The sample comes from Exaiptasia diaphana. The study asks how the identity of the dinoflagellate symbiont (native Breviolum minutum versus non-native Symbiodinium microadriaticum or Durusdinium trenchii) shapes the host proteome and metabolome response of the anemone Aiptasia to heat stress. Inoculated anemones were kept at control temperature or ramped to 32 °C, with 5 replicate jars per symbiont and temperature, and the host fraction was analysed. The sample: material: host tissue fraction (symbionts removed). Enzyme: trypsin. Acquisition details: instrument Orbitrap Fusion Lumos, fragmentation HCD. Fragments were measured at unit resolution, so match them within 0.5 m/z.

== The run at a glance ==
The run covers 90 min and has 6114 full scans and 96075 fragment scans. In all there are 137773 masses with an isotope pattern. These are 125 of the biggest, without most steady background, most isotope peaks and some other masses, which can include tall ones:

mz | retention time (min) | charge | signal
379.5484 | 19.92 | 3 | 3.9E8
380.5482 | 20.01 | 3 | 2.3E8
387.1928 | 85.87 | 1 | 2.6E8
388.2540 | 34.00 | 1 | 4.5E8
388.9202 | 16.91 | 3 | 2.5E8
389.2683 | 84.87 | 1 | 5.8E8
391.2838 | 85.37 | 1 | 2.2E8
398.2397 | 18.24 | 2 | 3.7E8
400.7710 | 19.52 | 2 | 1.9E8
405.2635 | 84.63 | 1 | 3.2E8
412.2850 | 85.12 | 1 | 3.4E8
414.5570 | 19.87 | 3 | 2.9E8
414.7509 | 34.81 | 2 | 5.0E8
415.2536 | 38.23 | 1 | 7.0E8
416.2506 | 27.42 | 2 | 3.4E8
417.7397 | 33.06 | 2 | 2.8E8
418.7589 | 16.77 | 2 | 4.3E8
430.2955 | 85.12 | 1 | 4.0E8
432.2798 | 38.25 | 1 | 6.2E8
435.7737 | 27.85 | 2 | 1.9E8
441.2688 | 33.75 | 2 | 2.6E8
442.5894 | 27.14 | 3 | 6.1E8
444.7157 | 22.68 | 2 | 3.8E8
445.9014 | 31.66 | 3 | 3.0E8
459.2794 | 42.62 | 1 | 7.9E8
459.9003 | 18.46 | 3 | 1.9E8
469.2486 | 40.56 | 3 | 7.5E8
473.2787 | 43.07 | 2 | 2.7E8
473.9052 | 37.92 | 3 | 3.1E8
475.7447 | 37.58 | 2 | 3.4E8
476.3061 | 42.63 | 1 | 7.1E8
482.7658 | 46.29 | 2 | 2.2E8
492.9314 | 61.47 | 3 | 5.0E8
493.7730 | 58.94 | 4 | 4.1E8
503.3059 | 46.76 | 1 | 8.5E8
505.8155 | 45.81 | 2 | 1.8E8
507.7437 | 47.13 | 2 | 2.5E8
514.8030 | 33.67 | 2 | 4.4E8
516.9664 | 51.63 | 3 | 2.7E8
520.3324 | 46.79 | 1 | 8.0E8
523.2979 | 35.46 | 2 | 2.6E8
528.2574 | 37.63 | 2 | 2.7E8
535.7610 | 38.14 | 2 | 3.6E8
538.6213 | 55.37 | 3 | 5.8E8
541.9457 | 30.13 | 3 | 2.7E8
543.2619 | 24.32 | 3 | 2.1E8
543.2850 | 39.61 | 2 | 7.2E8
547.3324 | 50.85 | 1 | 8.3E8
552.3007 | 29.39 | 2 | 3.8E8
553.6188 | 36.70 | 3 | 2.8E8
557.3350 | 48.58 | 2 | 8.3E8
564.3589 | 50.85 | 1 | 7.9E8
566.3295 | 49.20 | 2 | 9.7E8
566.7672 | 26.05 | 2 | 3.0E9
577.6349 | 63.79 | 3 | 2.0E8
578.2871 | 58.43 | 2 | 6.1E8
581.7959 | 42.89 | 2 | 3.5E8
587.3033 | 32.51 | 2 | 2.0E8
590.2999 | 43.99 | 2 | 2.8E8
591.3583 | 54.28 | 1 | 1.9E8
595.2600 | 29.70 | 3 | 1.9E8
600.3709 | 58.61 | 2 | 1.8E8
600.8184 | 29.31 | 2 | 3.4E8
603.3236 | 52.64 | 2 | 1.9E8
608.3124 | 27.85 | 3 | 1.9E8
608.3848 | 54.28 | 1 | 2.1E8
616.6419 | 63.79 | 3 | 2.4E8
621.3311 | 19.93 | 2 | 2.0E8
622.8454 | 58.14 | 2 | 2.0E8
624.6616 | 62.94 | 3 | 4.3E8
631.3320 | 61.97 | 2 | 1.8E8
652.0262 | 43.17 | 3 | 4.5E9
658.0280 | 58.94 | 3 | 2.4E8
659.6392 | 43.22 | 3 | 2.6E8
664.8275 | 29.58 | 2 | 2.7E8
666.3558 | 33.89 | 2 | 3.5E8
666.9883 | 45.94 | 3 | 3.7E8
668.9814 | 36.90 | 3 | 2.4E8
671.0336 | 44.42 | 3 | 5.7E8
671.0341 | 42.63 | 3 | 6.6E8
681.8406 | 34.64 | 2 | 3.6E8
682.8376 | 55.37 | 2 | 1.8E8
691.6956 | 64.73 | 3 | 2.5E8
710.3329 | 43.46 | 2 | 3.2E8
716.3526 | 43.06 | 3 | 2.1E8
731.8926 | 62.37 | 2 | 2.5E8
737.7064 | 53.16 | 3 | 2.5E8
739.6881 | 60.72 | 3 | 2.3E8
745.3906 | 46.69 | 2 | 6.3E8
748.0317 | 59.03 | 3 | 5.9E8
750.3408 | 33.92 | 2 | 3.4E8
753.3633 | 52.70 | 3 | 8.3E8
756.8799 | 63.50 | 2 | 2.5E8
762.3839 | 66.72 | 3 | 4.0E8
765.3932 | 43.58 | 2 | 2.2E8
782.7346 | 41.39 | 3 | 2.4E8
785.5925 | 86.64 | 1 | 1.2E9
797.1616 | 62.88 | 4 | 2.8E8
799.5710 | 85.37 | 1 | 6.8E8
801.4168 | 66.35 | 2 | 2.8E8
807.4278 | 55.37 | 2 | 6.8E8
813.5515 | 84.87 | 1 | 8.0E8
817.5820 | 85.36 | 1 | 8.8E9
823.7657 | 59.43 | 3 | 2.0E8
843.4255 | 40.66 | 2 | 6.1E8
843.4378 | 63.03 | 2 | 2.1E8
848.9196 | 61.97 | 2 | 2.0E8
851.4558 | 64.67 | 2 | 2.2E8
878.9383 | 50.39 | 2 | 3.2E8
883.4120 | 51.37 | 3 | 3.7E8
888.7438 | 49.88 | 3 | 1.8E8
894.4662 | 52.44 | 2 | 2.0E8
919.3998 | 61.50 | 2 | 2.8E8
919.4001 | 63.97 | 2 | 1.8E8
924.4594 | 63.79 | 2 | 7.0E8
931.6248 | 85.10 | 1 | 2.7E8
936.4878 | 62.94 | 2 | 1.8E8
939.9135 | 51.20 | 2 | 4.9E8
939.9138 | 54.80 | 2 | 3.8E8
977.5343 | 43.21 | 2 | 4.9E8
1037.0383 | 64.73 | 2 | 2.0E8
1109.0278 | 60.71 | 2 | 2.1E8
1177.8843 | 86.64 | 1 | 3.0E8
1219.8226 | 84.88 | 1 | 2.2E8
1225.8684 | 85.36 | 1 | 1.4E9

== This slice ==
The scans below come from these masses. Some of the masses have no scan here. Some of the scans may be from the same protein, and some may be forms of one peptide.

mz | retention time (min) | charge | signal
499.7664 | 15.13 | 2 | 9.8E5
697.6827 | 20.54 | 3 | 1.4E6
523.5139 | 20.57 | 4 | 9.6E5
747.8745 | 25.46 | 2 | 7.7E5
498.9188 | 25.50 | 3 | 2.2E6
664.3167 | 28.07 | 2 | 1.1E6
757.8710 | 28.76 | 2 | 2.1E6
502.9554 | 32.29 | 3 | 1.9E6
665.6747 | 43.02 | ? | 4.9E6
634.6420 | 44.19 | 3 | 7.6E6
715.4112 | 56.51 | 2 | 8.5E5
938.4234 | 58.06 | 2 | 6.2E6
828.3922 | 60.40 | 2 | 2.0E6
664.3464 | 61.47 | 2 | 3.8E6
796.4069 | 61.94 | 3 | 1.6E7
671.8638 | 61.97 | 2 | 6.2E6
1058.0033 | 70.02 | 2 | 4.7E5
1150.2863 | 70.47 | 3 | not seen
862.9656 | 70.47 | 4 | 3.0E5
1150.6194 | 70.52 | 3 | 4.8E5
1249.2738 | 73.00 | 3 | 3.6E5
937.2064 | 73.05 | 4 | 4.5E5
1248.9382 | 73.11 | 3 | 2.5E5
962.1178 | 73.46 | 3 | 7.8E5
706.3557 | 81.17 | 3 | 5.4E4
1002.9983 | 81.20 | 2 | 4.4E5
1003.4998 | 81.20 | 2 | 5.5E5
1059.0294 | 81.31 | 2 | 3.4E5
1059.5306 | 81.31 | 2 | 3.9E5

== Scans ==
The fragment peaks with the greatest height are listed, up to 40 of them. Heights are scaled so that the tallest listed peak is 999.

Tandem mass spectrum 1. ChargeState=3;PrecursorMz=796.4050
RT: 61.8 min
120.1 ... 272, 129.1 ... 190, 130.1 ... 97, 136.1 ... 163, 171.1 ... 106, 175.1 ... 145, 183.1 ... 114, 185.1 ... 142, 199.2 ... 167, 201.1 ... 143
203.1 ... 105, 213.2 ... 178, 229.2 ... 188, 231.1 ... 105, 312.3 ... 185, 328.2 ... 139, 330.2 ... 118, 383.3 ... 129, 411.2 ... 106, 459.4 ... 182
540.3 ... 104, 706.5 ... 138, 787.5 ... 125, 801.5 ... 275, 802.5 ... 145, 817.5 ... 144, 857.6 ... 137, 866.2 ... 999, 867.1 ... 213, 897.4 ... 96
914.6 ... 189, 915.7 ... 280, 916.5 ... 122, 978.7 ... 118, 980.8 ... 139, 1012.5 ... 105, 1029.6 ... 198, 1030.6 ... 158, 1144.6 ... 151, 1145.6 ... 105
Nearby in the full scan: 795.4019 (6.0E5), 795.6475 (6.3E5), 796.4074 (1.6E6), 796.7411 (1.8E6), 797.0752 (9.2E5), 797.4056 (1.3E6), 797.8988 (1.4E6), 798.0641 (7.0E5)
Top candidate: ETVVEVPTTTWDDIGGLDGVKR
Conf.: 99%
Assigned peaks: y1 at 175.1; y4 at 459.4; y8 at 801.5; y9 at 914.6; y11 at 1144.6; y15^2 at 817.5; y16^2 at 866.2; y17^2 at 915.7; b2 at 231.1; b3 at 330.2; y10-NH3 at 1012.5; b2-H2O at 213.2; b3-H2O at 312.3; b4-H2O at 411.2; b5-H2O at 540.3; a2 at 203.1; y8 13C at 802.5; y11 13C at 1145.6

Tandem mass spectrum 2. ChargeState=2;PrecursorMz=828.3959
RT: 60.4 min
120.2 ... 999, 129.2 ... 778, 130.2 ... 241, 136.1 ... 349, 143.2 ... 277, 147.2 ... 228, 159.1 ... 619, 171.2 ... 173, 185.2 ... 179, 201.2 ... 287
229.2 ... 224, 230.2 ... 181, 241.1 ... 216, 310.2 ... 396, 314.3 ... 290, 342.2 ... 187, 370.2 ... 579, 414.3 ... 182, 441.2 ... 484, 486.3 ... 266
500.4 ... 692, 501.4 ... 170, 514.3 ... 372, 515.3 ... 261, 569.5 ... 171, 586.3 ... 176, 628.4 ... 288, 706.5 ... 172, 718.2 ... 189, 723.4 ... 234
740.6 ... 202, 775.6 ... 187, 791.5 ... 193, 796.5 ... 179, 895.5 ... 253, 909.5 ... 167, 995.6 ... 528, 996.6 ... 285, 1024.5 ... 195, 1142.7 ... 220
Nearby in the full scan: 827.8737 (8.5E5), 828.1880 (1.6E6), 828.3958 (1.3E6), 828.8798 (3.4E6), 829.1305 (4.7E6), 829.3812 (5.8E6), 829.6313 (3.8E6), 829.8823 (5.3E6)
Top candidate: [Gln->pyro-Glu]-QSEWFGFYKPGQAK
Conf.: 99%
Assigned peaks: y1 at 147.2; y5 at 500.4; y6 at 628.4; y7 at 791.5; y9 at 995.6; y10 at 1142.7; b4 at 514.3; b6 at 718.2; y1-H2O at 129.2; y2-NH3 at 201.2; b3-H2O at 310.2; a2 at 171.2; a4 at 486.3; F immonium at 120.2; Y immonium at 136.1; W immonium at 159.1; y5 13C at 501.4; y9 13C at 996.6

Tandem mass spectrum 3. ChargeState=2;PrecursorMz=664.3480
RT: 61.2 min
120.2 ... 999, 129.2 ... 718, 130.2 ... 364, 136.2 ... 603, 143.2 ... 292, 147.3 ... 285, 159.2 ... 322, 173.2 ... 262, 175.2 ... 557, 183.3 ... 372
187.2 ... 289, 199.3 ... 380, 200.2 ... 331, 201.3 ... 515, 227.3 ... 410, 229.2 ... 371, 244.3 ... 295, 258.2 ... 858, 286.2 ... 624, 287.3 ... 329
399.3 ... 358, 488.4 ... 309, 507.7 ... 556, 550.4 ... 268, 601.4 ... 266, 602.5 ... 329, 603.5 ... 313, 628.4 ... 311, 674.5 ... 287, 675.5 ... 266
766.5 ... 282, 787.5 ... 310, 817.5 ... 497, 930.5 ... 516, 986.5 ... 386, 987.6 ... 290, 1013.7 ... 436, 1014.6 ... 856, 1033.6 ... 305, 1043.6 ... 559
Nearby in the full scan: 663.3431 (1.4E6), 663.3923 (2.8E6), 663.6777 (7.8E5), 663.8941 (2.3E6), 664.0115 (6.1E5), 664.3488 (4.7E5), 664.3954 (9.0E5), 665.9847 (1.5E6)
Top candidate: LDLGANLFSSYK
Conf.: 90%
Assigned peaks: y1 at 147.3; y9 at 986.5; y10^2 at 550.4; b2 at 229.2; b4 at 399.3; y1-H2O at 129.2; a2 at 201.3; F immonium at 120.2; Y immonium at 136.2; y9 13C at 987.6

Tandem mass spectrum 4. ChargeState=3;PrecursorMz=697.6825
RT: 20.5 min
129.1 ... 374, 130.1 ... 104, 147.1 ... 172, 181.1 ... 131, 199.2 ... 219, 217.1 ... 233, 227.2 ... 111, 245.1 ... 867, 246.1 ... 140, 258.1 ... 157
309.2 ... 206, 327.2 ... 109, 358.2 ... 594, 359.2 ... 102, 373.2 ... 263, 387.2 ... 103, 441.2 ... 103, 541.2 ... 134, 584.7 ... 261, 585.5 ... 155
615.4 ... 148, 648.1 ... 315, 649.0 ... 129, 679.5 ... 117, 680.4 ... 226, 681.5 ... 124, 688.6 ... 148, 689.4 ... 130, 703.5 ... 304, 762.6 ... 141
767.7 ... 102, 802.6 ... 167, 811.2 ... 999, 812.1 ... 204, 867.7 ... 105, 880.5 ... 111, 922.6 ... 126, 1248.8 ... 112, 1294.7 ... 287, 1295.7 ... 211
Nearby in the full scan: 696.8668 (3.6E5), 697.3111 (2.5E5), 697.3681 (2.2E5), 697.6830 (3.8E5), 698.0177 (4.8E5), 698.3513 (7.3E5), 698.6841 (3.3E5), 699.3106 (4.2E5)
Top candidate: DELLPTQPTSEHKGGKPEQ
Conf.: 99%
Assigned peaks: y1 at 147.1; y3 at 373.2; y6 at 615.4; y8 at 880.5; y12 at 1294.7; y12^2 at 648.1; y14^2 at 762.6; y15^2 at 811.2; y16^2 at 867.7; b2 at 245.1; b3 at 358.2; b14^2 at 767.7; y1-H2O at 129.1; y2-H2O at 258.1; a2 at 217.1; b3 13C at 359.2; y12 13C at 1295.7

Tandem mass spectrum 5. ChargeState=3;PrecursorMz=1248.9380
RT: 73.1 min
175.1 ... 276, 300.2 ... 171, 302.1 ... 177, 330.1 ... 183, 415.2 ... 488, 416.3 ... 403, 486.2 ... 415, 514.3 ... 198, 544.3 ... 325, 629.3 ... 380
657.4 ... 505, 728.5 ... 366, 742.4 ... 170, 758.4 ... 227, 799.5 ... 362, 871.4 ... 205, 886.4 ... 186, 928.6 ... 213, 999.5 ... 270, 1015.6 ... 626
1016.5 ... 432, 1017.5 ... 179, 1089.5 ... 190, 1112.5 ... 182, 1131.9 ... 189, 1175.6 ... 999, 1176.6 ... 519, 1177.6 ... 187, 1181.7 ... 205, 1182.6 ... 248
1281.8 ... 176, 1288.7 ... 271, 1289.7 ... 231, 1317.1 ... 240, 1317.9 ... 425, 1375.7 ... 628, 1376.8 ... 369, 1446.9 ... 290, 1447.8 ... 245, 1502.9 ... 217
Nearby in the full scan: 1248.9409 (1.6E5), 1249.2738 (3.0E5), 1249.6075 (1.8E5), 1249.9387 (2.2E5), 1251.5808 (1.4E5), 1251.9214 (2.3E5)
Top candidate: LGEDVDLEQIAAETHGYVGSDVASLC[Carbamidomethyl]SEAALQQIR
Conf.: 99%
Assigned peaks: y1 at 175.1; y3 at 416.3; y4 at 544.3; y5 at 657.4; y6 at 728.5; y7 at 799.5; y8 at 928.6; y9 at 1015.6; y10 at 1175.6; y11 at 1288.7; y12 at 1375.7; y13 at 1446.9; y22^2 at 1181.7; y24^2 at 1281.8; y25^2 at 1317.1; b3 at 300.2; b4 at 415.2; b5 at 514.3; b6 at 629.3; b7 at 742.4; b8 at 871.4; b10 at 1112.5; a5 at 486.2; b9 or b19^2 at 999.5; y9 13C at 1016.5; y10 13C at 1176.6; y11 13C at 1289.7; y12 13C at 1376.8; y13 13C at 1447.8

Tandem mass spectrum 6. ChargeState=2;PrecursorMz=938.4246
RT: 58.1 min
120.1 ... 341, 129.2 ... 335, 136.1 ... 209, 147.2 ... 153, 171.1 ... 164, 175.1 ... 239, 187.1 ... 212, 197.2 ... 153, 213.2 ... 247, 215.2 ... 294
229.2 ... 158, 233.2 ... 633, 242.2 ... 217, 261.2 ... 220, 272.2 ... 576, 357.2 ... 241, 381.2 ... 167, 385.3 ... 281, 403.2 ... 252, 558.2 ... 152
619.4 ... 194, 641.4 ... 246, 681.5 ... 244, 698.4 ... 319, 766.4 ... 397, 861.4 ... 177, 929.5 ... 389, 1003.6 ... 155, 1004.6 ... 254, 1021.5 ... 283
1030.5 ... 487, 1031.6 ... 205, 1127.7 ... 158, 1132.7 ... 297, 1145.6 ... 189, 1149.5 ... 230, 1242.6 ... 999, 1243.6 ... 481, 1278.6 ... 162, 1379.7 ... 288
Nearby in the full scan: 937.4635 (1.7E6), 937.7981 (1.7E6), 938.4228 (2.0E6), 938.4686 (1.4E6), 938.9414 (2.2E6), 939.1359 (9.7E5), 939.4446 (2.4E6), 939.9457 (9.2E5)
Top candidate: FIGSDNPDTYFTDVER
Conf.: 99%
Assigned peaks: y1 at 175.1; y3 at 403.2; y5 at 619.4; y6 at 766.4; y8 at 1030.5; y9 at 1145.6; y10 at 1242.6; b2 at 261.2; y3-H2O at 385.3; a2 at 233.2; Y immonium at 136.1; y8 13C at 1031.6; y10 13C at 1243.6

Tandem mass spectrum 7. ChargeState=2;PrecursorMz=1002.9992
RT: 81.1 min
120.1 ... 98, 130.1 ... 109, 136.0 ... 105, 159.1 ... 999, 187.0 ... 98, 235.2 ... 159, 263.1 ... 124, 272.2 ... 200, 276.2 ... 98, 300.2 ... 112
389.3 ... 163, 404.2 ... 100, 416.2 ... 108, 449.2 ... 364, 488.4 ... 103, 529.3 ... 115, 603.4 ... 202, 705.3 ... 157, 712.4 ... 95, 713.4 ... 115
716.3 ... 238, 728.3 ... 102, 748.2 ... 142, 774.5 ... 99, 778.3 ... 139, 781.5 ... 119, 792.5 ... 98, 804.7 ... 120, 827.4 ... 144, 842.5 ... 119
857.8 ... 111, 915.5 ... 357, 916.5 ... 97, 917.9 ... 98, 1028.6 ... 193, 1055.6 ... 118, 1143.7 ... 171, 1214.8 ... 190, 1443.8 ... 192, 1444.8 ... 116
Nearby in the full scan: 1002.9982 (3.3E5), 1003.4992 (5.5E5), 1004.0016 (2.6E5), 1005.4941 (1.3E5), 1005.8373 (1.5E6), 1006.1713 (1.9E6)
Top candidate: DFWINDADIAQLDVLEK
Conf.: 99%
Assigned peaks: y2 at 276.2; y3 at 389.3; y4 at 488.4; y5 at 603.4; y6 at 716.3; y8 at 915.5; y9 at 1028.6; y10 at 1143.7; y11 at 1214.8; y13 at 1443.8; b2 at 263.1; b3 at 449.2; y1-NH3 at 130.1; y7-NH3 at 827.4; b6-NH3 at 774.5; a2 at 235.2; F immonium at 120.1; W immonium at 159.1; y8 13C at 916.5; y13 13C at 1444.8

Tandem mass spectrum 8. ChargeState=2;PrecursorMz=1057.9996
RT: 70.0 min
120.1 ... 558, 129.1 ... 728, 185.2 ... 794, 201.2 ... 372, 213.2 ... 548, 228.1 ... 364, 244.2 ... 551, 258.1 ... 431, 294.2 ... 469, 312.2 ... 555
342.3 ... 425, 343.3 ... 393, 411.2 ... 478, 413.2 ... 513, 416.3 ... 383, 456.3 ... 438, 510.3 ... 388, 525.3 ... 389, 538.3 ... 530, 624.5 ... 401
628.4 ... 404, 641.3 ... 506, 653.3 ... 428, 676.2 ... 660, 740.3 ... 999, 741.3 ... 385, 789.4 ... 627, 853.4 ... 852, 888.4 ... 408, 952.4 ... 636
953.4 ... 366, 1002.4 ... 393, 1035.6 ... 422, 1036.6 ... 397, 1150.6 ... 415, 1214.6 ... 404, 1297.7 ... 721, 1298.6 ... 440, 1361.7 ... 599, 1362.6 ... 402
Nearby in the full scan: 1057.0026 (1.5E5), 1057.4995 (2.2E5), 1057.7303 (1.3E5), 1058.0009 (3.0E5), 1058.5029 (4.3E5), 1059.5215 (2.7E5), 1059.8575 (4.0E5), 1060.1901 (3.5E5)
Top candidate: IVENANIFDFVISDEDM[Oxidation]K
Conf.: 99%
Assigned peaks: y2 at 294.2; y4 at 538.3; y5 at 653.3; y6 at 740.3; y7 at 853.4; y8 at 952.4; y10 at 1214.6; y11 at 1361.7; b2 at 213.2; b3 at 342.3; b4 at 456.3; b6 at 641.3; y1-H2O at 129.1; b5-NH3 at 510.3; a2 at 185.2; F immonium at 120.1; y6 13C at 741.3; y8 13C at 953.4; y11 13C at 1362.6

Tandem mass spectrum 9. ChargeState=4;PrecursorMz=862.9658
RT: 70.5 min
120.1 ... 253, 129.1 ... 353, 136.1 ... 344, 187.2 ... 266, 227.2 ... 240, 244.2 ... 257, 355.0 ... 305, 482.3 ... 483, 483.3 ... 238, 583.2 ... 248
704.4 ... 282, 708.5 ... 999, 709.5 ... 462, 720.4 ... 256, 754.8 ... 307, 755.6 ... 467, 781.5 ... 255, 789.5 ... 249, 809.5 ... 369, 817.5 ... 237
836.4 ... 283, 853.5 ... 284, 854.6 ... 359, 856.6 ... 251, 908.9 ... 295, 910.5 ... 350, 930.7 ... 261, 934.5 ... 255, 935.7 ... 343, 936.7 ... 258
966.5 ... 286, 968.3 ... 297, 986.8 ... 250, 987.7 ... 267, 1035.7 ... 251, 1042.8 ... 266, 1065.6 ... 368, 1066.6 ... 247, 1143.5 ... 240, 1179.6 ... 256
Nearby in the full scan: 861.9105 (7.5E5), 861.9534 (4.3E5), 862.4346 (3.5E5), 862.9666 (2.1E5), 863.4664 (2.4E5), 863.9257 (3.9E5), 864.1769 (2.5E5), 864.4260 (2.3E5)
Top candidate: GPIINQDDLVVALQTGQIHGAALDVTTPEPLPR
Conf.: 90%
Assigned peaks: y4 at 482.3; y6 at 708.5; y6^2 at 355.0; y7 at 809.5; y8 at 910.5; y22^2 at 1143.5; b8 at 853.5; b9 at 966.5; b10 at 1065.6; b20^2 at 1035.7; b7-H2O at 720.4; b8-NH3 at 836.4; b15^2 or y23-H2O^3 at 789.5; y6 13C at 709.5; b10 13C at 1066.6

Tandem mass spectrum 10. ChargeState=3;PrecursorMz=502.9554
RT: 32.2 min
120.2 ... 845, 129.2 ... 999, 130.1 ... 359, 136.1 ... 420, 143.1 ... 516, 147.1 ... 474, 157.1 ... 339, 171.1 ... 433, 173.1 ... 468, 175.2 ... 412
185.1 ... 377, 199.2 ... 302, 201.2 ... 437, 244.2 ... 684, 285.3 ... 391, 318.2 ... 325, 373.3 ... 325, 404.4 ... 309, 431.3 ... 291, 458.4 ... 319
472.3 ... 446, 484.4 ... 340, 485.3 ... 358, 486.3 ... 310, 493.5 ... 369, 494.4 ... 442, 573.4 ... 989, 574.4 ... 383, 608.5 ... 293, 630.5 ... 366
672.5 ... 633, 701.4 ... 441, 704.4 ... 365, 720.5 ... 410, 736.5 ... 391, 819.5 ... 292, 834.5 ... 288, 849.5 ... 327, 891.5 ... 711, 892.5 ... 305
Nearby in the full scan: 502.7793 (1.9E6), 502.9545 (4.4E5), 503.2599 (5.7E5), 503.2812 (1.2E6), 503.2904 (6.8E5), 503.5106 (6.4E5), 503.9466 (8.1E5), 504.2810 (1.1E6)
Top candidate: [Carbamidomethyl]-KPLPDQVSIVEPK
Conf.: 55%
Close rivals: KPLPD[Carbamidomethyl]QVSIVEPK (10%)
Assigned peaks for the leading candidate: y1 at 147.1; y2 at 244.2; y3 at 373.3; y4 at 472.3; y6 at 672.5; b4 at 493.5; b5 at 608.5; b6 at 736.5; y1-H2O at 129.2

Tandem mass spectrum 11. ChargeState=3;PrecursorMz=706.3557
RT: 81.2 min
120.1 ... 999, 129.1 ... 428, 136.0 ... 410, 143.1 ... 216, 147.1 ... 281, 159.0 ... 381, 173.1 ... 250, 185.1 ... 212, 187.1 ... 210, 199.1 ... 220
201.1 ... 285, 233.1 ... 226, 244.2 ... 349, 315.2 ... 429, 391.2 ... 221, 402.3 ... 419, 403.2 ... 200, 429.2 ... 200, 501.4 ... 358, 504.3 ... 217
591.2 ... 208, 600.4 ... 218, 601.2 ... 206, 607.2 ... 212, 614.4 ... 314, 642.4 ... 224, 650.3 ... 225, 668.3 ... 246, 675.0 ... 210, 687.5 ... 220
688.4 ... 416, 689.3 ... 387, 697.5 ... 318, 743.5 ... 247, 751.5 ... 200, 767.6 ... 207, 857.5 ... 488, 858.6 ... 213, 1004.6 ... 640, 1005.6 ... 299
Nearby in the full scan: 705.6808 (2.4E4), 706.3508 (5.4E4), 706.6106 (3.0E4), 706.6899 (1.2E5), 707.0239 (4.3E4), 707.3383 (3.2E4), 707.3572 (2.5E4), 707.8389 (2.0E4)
Top candidate: SSFYNSINSIFNEIVSPAK
Conf.: 90%
Assigned peaks: y3 at 315.2; y4 at 402.3; y5 at 501.4; y6 at 614.4; y7 at 743.5; y8 at 857.5; y8^2 at 429.2; y9 at 1004.6; y1-H2O at 129.1; y2-NH3 at 201.1; b6-H2O at 668.3; y1 or a2 at 147.1; F immonium at 120.1; Y immonium at 136.0; y9 13C at 1005.6

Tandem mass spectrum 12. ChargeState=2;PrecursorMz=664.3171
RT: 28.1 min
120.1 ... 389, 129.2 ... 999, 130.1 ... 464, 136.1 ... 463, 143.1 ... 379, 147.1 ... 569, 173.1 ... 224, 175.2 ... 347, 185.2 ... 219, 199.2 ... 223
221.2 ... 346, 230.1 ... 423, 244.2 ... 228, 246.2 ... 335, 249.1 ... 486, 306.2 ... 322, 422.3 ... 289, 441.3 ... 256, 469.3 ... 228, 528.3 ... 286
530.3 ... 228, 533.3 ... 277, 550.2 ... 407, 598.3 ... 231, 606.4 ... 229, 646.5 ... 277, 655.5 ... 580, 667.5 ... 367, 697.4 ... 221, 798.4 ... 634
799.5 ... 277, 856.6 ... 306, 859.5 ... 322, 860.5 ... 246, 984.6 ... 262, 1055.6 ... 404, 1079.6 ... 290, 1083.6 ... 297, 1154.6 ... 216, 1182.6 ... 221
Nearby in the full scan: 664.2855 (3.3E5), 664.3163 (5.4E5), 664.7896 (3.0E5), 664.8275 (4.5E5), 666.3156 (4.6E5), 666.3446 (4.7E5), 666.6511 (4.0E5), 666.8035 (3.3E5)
Top candidate: [Gln->pyro-Glu]-QHGYEEAVQGVK
Conf.: 99%
Assigned peaks: y1 at 147.1; y2 at 246.2; y5 at 530.3; y8 at 859.5; y10 at 1079.6; b2 at 249.1; b3 at 306.2; b4 at 469.3; b5 at 598.3; b7 at 798.4; y1-H2O at 129.2; a2 at 221.2; a4 at 441.3; p-H2O^2 at 655.5; Y immonium at 136.1; b7 13C at 799.5

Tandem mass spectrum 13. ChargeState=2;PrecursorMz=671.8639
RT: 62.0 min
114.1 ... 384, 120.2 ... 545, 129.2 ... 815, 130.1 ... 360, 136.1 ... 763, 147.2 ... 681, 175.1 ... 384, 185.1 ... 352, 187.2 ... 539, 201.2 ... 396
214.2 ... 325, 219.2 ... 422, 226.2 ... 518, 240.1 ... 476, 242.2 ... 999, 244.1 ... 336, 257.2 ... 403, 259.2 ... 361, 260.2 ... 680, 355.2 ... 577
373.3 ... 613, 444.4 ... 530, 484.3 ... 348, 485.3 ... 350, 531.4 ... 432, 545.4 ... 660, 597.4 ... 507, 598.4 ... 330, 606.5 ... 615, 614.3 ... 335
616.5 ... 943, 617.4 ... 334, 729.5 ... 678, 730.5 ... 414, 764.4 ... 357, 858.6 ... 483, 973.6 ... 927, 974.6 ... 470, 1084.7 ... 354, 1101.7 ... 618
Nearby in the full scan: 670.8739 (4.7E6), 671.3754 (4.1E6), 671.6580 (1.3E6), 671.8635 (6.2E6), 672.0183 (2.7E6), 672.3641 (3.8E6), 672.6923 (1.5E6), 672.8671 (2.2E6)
Top candidate: [Acetyl]-AQQDELATAILK
Conf.: 99%
Assigned peaks: y1 at 147.2; y2 at 260.2; y3 at 373.3; y4 at 444.4; y5 at 545.4; y6 at 616.5; y7 at 729.5; y8 at 858.6; y9 at 973.6; y10 at 1101.7; b1 at 114.1; b2 at 242.2; b4 at 485.3; b5 at 614.3; y1-H2O at 129.2; a2 at 214.2; y6 13C at 617.4; y7 13C at 730.5; y9 13C at 974.6

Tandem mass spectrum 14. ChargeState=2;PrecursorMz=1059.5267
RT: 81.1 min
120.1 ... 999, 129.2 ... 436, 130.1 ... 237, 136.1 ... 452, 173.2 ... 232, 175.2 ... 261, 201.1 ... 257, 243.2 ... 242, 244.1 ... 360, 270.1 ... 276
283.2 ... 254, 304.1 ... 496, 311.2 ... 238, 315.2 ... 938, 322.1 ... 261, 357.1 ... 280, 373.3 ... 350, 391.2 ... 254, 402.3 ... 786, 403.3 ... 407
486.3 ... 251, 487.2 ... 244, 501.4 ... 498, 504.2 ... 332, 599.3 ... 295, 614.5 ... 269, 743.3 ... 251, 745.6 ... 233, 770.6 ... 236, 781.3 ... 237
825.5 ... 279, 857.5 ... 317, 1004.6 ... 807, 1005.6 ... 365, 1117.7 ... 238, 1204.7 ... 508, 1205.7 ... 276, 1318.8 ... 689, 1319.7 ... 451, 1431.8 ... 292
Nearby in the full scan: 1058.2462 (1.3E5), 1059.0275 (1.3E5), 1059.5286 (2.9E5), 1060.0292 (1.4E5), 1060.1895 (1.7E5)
Top candidate: SSFYNSINSIFNEIVSPAK at M+1
Conf.: 80%
Close rivals: SSFYNSIN[Deamidated]SIFNEIVSPAK (15%)
Assigned peaks for the leading candidate: y3 at 315.2; y4 at 402.3; y5 at 501.4; y6 at 614.5; y7 at 743.3; y8 at 857.5; y9 at 1004.6; y10 at 1117.7; y11 at 1204.7; y12 at 1318.8; y13 at 1431.8; b2 at 175.2; b3 at 322.1; b5 at 599.3; y1-H2O at 129.2; y2-NH3 at 201.1; b3-H2O at 304.1; b7-H2O at 781.3; F immonium at 120.1; Y immonium at 136.1; y9 13C at 1005.6; y11 13C at 1205.7; y12 13C at 1319.7

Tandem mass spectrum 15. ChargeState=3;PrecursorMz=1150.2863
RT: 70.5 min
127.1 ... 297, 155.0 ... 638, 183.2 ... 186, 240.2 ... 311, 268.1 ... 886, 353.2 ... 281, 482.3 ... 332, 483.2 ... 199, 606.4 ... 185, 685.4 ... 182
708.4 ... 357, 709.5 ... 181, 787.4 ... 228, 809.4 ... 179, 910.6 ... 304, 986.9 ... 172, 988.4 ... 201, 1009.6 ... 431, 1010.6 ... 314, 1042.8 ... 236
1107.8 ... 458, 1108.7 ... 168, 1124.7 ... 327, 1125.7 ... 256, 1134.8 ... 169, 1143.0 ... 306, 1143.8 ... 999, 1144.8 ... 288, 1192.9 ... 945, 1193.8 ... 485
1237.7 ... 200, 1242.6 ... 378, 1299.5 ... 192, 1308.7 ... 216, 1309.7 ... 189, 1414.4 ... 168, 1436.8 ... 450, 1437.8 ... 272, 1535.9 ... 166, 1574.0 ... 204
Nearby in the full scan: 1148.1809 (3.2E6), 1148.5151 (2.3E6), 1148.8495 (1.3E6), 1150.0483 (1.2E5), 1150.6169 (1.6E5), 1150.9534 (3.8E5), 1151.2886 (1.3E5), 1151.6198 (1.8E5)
The same neutral mass as scan 9, at another charge and at about the same time. Shared peaks include that scan's y4, y6, y7, y8 and y22^2.
Top candidate: GPIINQDDLVVALQTGQIHGAALDVTTPEPLPR
Conf.: 99%
Assigned peaks: y4 at 482.3; y6 at 708.4; y7 at 809.4; y8 at 910.6; y9 at 1009.6; y10 at 1124.7; y11 at 1237.7; y12 at 1308.7; y14 at 1436.8; y15 at 1574.0; y15^2 at 787.4; y19^2 at 986.9; y21^2 at 1107.8; y22^2 at 1143.0; y23^2 at 1192.9; y24^2 at 1242.6; b2 at 155.0; b3 at 268.1; b6-NH3 at 606.4; a2 at 127.1; a3 at 240.2; a4 at 353.2; y6 13C at 709.5; y9 13C at 1010.6; y10 13C at 1125.7; y12 13C at 1309.7; y14 13C at 1437.8

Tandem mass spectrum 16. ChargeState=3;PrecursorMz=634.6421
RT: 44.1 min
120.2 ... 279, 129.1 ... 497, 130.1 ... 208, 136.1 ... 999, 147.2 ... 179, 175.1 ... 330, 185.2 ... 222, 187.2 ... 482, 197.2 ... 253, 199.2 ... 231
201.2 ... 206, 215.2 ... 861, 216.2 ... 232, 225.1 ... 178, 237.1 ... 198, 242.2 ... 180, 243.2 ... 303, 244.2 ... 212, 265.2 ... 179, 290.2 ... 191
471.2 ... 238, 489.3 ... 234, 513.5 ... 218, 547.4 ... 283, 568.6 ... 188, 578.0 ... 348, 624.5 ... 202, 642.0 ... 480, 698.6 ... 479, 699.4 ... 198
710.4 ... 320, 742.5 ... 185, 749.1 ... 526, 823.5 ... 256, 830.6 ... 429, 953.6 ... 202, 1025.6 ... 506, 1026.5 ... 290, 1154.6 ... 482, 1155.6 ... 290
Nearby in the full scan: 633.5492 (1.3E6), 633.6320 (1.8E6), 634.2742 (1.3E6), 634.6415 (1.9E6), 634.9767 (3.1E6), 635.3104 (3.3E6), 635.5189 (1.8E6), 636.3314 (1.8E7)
Top candidate: ELYTLQESDLYKEDR
Conf.: 99%
Assigned peaks: y1 at 175.1; y2 at 290.2; y4 at 547.4; y5 at 710.4; y6 at 823.5; y8 at 1025.6; y8^2 at 513.5; y9 at 1154.6; y9^2 at 578.0; y10^2 at 642.0; y11^2 at 698.6; y12^2 at 749.1; y13^2 at 830.6; b2 at 243.2; b12^2 at 742.5; b2-H2O at 225.1; b4-H2O at 489.3; a2 at 215.2; Y immonium at 136.1; y8 13C at 1026.5; y9 13C at 1155.6

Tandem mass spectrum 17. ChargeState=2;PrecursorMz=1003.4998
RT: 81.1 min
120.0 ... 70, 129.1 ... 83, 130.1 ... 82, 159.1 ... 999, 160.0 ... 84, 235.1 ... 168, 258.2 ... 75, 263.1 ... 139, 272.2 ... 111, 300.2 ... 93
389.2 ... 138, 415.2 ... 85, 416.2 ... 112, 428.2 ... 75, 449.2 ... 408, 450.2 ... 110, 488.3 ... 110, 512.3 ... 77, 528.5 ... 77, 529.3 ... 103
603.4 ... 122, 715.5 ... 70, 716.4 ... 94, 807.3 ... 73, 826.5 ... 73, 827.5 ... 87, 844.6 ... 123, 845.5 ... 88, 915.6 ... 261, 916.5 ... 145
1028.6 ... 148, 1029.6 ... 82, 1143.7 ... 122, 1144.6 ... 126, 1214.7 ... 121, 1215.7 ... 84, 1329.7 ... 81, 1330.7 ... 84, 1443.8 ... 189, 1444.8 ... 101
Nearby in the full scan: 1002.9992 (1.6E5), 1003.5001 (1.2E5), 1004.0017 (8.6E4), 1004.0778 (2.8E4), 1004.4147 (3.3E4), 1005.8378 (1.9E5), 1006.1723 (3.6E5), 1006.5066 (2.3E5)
Top candidate: DFWINDADIAQLDVLEK at M+1
Conf.: 99%
Assigned peaks: y3 at 389.2; y4 at 488.3; y5 at 603.4; y6 at 716.4; y7 at 844.6; y8 at 915.6; y9 at 1028.6; y10 at 1143.7; y11 at 1214.7; y12 at 1329.7; y13 at 1443.8; b2 at 263.1; b3 at 449.2; y1-H2O at 129.1; y2-H2O at 258.2; y7-H2O at 826.5; y7-NH3 at 827.5; a2 at 235.1; F immonium at 120.0; W immonium at 159.1; b3 13C at 450.2; y8 13C at 916.5; y9 13C at 1029.6; y11 13C at 1215.7; y12 13C at 1330.7; y13 13C at 1444.8

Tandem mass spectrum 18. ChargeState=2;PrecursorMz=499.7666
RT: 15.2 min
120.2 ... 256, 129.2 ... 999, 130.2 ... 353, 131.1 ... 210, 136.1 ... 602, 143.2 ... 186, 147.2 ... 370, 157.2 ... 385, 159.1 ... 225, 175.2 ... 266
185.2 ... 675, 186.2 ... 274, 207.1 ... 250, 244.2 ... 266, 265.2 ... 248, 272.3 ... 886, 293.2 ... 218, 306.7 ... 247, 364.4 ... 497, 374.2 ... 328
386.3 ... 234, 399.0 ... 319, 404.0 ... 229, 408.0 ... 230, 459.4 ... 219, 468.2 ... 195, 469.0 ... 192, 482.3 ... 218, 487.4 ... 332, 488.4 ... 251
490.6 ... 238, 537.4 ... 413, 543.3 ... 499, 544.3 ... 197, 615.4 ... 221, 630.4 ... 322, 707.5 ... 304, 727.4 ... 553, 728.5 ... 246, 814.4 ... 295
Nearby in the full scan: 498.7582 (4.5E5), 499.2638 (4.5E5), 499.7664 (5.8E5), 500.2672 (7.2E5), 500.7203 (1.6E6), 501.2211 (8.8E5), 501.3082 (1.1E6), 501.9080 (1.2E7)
Top candidate: LASPSPSSPR
Conf.: 99%
Assigned peaks: y1 at 175.2; y5 at 543.3; y6 at 630.4; y7 at 727.4; y7^2 at 364.4; y8 at 814.4; y8^2 at 408.0; b2 at 185.2; a3 at 244.2; a2 or y1-H2O at 157.2; y2 or b3 at 272.3; y5 13C at 544.3; y7 13C at 728.5

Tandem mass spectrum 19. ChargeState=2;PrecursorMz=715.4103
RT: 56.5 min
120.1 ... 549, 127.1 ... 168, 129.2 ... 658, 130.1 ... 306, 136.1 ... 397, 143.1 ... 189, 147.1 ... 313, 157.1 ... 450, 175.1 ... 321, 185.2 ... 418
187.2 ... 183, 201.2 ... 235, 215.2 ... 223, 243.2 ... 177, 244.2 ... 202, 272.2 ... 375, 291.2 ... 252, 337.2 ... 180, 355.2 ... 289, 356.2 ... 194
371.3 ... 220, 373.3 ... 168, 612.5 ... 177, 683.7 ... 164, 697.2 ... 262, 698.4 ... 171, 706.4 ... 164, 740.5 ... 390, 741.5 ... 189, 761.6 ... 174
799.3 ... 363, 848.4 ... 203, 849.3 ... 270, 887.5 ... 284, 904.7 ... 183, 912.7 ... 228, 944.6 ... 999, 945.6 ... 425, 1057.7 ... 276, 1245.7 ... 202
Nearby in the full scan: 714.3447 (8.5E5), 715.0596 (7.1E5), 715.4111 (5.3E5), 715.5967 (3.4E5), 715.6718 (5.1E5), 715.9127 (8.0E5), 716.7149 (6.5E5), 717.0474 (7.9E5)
Top candidate: AISTLGFGAQIVPR
Conf.: 99%
Assigned peaks: y1 at 175.1; y3 at 371.3; y5 at 612.5; y6 at 683.7; y7 at 740.5; y8 at 887.5; y9 at 944.6; y10 at 1057.7; y12 at 1245.7; b2 at 185.2; b4 at 373.3; b4-H2O at 355.2; a3 at 244.2; a2 or y1-H2O at 157.1; y2 or b3 at 272.2; p-H2O^2 at 706.4; F immonium at 120.1; y7 13C at 741.5; y9 13C at 945.6

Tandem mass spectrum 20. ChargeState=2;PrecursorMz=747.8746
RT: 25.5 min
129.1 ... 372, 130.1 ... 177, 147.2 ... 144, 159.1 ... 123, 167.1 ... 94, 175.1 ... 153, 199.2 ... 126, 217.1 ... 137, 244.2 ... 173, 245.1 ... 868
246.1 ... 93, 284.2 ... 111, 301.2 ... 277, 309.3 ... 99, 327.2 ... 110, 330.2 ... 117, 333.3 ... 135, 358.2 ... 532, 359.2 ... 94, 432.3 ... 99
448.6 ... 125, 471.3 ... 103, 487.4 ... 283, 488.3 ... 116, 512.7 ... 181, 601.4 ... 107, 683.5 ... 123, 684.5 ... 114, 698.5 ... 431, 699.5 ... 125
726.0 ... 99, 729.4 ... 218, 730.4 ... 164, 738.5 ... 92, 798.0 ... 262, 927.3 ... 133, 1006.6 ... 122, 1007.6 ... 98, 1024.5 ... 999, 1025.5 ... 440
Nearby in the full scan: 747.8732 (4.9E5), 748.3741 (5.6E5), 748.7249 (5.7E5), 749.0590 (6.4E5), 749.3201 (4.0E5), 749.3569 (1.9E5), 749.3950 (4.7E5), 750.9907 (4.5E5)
Compared with scan 4, this peptide measures about 596.29 Da lighter. The peaks in common include scan 4's b2 and b3. Moved by the same mass: that scan's y8 to 284.2 (y2 here), y12 to 698.5 (y6 here).
Top candidate: DELLPTQPTSEHK
Conf.: 99%
Assigned peaks: y1 at 147.2; y2 at 284.2; y5 at 601.4; y6 at 698.5; y9 at 1024.5; b2 at 245.1; b3 at 358.2; b4 at 471.3; y1-H2O at 129.1; a2 at 217.1; a3 at 330.2; b3 13C at 359.2; y6 13C at 699.5; y9 13C at 1025.5

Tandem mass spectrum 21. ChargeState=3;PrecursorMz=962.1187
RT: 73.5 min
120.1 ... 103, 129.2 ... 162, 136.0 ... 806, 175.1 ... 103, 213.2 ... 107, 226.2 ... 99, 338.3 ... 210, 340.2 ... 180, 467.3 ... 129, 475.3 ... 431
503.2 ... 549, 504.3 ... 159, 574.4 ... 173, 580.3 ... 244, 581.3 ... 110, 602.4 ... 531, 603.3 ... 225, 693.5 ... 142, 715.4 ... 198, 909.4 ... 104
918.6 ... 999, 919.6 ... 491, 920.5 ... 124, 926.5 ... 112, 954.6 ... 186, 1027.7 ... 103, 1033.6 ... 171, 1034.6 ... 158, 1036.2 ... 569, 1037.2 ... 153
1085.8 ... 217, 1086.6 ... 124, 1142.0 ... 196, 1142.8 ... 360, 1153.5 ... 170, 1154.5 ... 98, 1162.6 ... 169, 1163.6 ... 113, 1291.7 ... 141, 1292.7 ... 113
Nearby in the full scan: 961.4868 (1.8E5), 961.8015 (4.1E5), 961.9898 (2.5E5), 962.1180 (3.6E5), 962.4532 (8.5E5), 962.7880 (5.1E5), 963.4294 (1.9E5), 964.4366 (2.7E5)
Top candidate: [Gln->pyro-Glu]-QIDYVLVYEEDDKEEDPQILEYR
Conf.: 99%
Assigned peaks: y1 at 175.1; y2 at 338.3; y3 at 467.3; y4 at 580.3; y5 at 693.5; y7 at 918.6; y8 at 1033.6; y9 at 1162.6; y10 at 1291.7; y15^2 at 954.6; y16^2 at 1036.2; y17^2 at 1085.8; y18^2 at 1142.0; b3 at 340.2; b4 at 503.2; b5 at 602.4; b6 at 715.4; b15^2 at 926.5; b19^2 at 1153.5; a4 at 475.3; Y immonium at 136.0; b4 13C at 504.3; y4 13C at 581.3; b5 13C at 603.3; y7 13C at 919.6; y9 13C at 1163.6; y10 13C at 1292.7

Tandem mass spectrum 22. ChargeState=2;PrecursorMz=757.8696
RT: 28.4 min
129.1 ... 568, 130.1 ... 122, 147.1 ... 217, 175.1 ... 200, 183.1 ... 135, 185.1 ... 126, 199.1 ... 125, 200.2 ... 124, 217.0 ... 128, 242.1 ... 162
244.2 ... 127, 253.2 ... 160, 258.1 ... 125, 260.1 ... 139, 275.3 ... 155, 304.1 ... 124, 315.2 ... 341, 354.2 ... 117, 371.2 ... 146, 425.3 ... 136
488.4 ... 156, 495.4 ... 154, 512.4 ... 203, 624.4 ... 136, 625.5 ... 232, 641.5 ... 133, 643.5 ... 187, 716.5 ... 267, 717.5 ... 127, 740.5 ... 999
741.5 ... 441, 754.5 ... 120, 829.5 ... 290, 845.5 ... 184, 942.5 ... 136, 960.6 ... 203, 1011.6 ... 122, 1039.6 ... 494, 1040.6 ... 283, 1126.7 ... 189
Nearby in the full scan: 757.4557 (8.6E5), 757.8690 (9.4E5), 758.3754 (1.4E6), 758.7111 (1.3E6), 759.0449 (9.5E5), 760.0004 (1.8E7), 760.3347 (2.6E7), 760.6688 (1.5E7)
Top candidate: GDSESPILDQSAPAK
Conf.: 99%
Assigned peaks: y1 at 147.1; y3 at 315.2; y7 at 716.5; y8 at 829.5; y9 at 942.5; y10 at 1039.6; y11 at 1126.7; b3 at 260.1; y1-H2O at 129.1; b3-H2O at 242.1; b4-H2O at 371.2; y7 13C at 717.5; y10 13C at 1040.6

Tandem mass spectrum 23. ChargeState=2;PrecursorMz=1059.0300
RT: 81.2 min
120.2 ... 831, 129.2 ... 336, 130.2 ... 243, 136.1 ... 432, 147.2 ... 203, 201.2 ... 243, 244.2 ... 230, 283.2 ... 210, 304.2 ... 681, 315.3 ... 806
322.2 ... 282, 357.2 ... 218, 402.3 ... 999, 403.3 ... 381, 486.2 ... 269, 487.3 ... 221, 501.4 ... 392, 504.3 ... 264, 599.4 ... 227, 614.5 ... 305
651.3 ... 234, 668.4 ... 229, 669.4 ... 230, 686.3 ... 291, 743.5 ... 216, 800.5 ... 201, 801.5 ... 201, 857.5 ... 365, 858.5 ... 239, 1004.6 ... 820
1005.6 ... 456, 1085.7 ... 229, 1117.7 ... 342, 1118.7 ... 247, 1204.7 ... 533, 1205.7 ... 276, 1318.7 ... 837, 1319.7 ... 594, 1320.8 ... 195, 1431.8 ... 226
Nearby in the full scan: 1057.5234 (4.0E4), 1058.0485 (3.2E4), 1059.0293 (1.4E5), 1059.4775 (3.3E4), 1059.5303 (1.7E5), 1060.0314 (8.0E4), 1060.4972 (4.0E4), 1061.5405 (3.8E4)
The same neutral mass as scan 11, at another charge and at about the same time. The peaks in common include scan 11's y3, y4, y5, y6, y7, y8 and y9.
Top candidate: SSFYNSINSIFNEIVSPAK
Conf.: 99%
Assigned peaks: y3 at 315.3; y4 at 402.3; y5 at 501.4; y6 at 614.5; y7 at 743.5; y8 at 857.5; y9 at 1004.6; y10 at 1117.7; y11 at 1204.7; y12 at 1318.7; y13 at 1431.8; b3 at 322.2; b5 at 599.4; b6 at 686.3; y1-H2O at 129.2; y2-NH3 at 201.2; b3-H2O at 304.2; b6-H2O at 668.4; b6-NH3 at 669.4; a10 at 1085.7; y1 or a2 at 147.2; F immonium at 120.2; Y immonium at 136.1; y4 13C at 403.3; y8 13C at 858.5; y9 13C at 1005.6; y10 13C at 1118.7; y11 13C at 1205.7; y12 13C at 1319.7

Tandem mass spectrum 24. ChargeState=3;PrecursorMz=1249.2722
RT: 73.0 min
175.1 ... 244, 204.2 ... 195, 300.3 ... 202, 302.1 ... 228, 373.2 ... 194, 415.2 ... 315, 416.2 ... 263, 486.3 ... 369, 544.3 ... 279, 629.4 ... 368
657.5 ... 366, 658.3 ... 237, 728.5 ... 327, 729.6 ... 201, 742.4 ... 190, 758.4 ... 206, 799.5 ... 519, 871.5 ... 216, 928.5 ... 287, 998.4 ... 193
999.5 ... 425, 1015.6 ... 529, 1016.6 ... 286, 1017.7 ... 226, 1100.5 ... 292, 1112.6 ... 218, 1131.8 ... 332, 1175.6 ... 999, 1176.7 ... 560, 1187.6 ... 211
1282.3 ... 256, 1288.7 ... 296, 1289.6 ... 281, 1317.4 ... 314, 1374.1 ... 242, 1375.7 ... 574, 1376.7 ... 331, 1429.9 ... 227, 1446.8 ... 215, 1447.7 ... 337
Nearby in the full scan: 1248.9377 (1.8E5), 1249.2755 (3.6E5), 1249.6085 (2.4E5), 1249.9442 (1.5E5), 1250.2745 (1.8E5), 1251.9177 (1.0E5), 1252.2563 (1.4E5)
Top candidate: LGEDVDLEQIAAETHGYVGSDVASLC[Carbamidomethyl]SEAALQQIR at M+1
Conf.: 99%
Assigned peaks: y1 at 175.1; y4 at 544.3; y5 at 657.5; y6 at 728.5; y7 at 799.5; y8 at 928.5; y9 at 1015.6; y10 at 1175.6; y11 at 1288.7; y12 at 1375.7; y13 at 1446.8; y25^2 at 1317.4; y26^2 at 1374.1; b3 at 300.3; b4 at 415.2; b6 at 629.4; b7 at 742.4; b8 at 871.5; b10 at 1112.6; b21^2 at 1100.5; a5 at 486.3; b9 or b19^2 at 999.5; y6 13C at 729.6; y9 13C at 1016.6; y10 13C at 1176.7; y11 13C at 1289.6; y12 13C at 1376.7

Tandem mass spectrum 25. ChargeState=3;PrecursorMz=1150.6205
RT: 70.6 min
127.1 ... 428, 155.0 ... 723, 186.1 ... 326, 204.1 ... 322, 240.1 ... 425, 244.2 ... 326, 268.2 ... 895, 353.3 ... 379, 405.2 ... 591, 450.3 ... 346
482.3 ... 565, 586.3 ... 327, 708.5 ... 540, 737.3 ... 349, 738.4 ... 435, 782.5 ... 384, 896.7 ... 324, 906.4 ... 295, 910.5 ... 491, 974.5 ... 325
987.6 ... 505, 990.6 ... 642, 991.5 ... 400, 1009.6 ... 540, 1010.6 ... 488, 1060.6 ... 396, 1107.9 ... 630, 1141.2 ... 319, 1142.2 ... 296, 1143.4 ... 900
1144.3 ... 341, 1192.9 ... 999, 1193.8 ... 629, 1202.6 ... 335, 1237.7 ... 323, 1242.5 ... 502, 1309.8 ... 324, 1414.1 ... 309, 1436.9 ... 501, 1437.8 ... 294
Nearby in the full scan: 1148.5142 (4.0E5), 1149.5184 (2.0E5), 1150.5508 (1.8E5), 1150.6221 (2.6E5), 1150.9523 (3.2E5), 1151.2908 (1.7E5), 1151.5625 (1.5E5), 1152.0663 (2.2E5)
Top candidate: GPIINQDDLVVALQTGQIHGAALDVTTPEPLPR at M+1
Conf.: 85%
Assigned peaks: y4 at 482.3; y6 at 708.5; y7^2 at 405.2; y8 at 910.5; y9 at 1009.6; y11 at 1237.7; y14 at 1436.9; y21^2 at 1107.9; y22^2 at 1143.4; y23^2 at 1192.9; y24^2 at 1242.5; y27^2 at 1414.1; b2 at 155.0; b3 at 268.2; b7 at 738.4; a2 at 127.1; a3 at 240.1; y14 13C at 1437.8

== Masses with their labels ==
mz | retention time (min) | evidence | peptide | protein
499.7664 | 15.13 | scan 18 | LASPSPSSPR | DSBA-like thioredoxin domain-containing protein (A0A913XFG3)
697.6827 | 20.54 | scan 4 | DELLPTQPTSEHKGGKPEQ | 40S ribosomal protein S3 (A0A913XJ97)
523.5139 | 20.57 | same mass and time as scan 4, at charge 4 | DELLPTQPTSEHKGGKPEQ | 40S ribosomal protein S3 (A0A913XJ97)
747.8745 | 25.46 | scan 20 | DELLPTQPTSEHK | 40S ribosomal protein S3 (A0A913XJ97)
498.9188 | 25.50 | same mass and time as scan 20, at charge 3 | DELLPTQPTSEHK | 40S ribosomal protein S3 (A0A913XJ97)
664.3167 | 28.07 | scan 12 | [Gln->pyro-Glu]-QHGYEEAVQGVK | NADP-dependent oxidoreductase domain-containing protein (A0A913XDD4)
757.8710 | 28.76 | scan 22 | GDSESPILDQSAPAK | DSBA-like thioredoxin domain-containing protein (A0A913XFG3)
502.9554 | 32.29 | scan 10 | [Carbamidomethyl]-KPLPDQVSIVEPK (uncertain) | 40S ribosomal protein S3 (A0A913XJ97), if the peptide is right
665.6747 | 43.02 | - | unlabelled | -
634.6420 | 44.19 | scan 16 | ELYTLQESDLYKEDR | Palmitoyl-protein thioesterase 1 (A0A913WYE7)
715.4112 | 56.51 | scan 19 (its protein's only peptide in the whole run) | AISTLGFGAQIVPR | Acyl-CoA synthetase (A0A913XDE8) (rests on one peptide)
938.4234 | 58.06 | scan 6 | FIGSDNPDTYFTDVER | Anoctamin (A0A913YA37)
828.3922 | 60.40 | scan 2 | [Gln->pyro-Glu]-QSEWFGFYKPGQAK | Palmitoyl-protein thioesterase 1 (A0A913WYE7)
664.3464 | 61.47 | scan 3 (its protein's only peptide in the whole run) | LDLGANLFSSYK | Uncharacterized protein (A0A913YA94) (rests on one peptide)
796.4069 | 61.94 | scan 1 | ETVVEVPTTTWDDIGGLDGVKR | vesicle-fusing ATPase (A0A913WZ50)
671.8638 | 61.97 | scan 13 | [Acetyl]-AQQDELATAILK | vesicle-fusing ATPase (A0A913WZ50)
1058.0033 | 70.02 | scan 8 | IVENANIFDFVISDEDM[Oxidation]K | NADP-dependent oxidoreductase domain-containing protein (A0A913XDD4)
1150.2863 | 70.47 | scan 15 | GPIINQDDLVVALQTGQIHGAALDVTTPEPLPR | Glyoxylate reductase/hydroxypyruvate reductase-like (A0A913X7P5)
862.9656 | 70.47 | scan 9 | GPIINQDDLVVALQTGQIHGAALDVTTPEPLPR | Glyoxylate reductase/hydroxypyruvate reductase-like (A0A913X7P5)
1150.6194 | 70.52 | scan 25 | GPIINQDDLVVALQTGQIHGAALDVTTPEPLPR at M+1 | Glyoxylate reductase/hydroxypyruvate reductase-like (A0A913X7P5)
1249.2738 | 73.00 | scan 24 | LGEDVDLEQIAAETHGYVGSDVASLC[Carbamidomethyl]SEAALQQIR at M+1 | vesicle-fusing ATPase (A0A913WZ50)
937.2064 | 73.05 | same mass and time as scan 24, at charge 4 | LGEDVDLEQIAAETHGYVGSDVASLC[Carbamidomethyl]SEAALQQIR at M+1 | vesicle-fusing ATPase (A0A913WZ50)
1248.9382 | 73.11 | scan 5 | LGEDVDLEQIAAETHGYVGSDVASLC[Carbamidomethyl]SEAALQQIR | vesicle-fusing ATPase (A0A913WZ50)
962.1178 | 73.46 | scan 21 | [Gln->pyro-Glu]-QIDYVLVYEEDDKEEDPQILEYR | Anoctamin (A0A913YA37)
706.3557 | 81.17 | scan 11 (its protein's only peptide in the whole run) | SSFYNSINSIFNEIVSPAK | Interferon-induced protein 44-like (A0A913Y5L3) (rests on one peptide)
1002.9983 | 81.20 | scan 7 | DFWINDADIAQLDVLEK | DSBA-like thioredoxin domain-containing protein (A0A913XFG3)
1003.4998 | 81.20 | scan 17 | DFWINDADIAQLDVLEK at M+1 | DSBA-like thioredoxin domain-containing protein (A0A913XFG3)
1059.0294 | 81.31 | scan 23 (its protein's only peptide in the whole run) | SSFYNSINSIFNEIVSPAK | Interferon-induced protein 44-like (A0A913Y5L3) (rests on one peptide)
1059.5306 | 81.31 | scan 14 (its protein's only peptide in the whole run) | SSFYNSINSIFNEIVSPAK at M+1 (uncertain) | Interferon-induced protein 44-like (A0A913Y5L3) (rests on one peptide)

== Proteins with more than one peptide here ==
- Scans 1, 5, 13 and 24: 3 peptides of vesicle-fusing ATPase (A0A913WZ50). These scans cover residues 2-13, 385-419 and 461-482 of its 803 residues.
- Scans 2 and 16: 2 peptides of Palmitoyl-protein thioesterase 1 (A0A913WYE7). These scans cover residues 234-262 of its 301 residues.
- Scans 4 and 20: 2 peptides of 40S ribosomal protein S3 (A0A913XJ97). These scans cover residues 215-233 of its 238 residues. Scan 10 may belong here too.
- Scans 6 and 21: 2 peptides of Anoctamin (A0A913YA37). These scans cover residues 73-95 and 194-209 of its 869 residues.
- Scans 7, 17, 18 and 22: 3 peptides of DSBA-like thioredoxin domain-containing protein (A0A913XFG3). These scans cover residues 49-63, 120-136 and 207-216 of its 429 residues.
- Scans 8 and 12: 2 peptides of NADP-dependent oxidoreductase domain-containing protein (A0A913XDD4). These scans cover residues 89-100 and 244-261 of its 284 residues.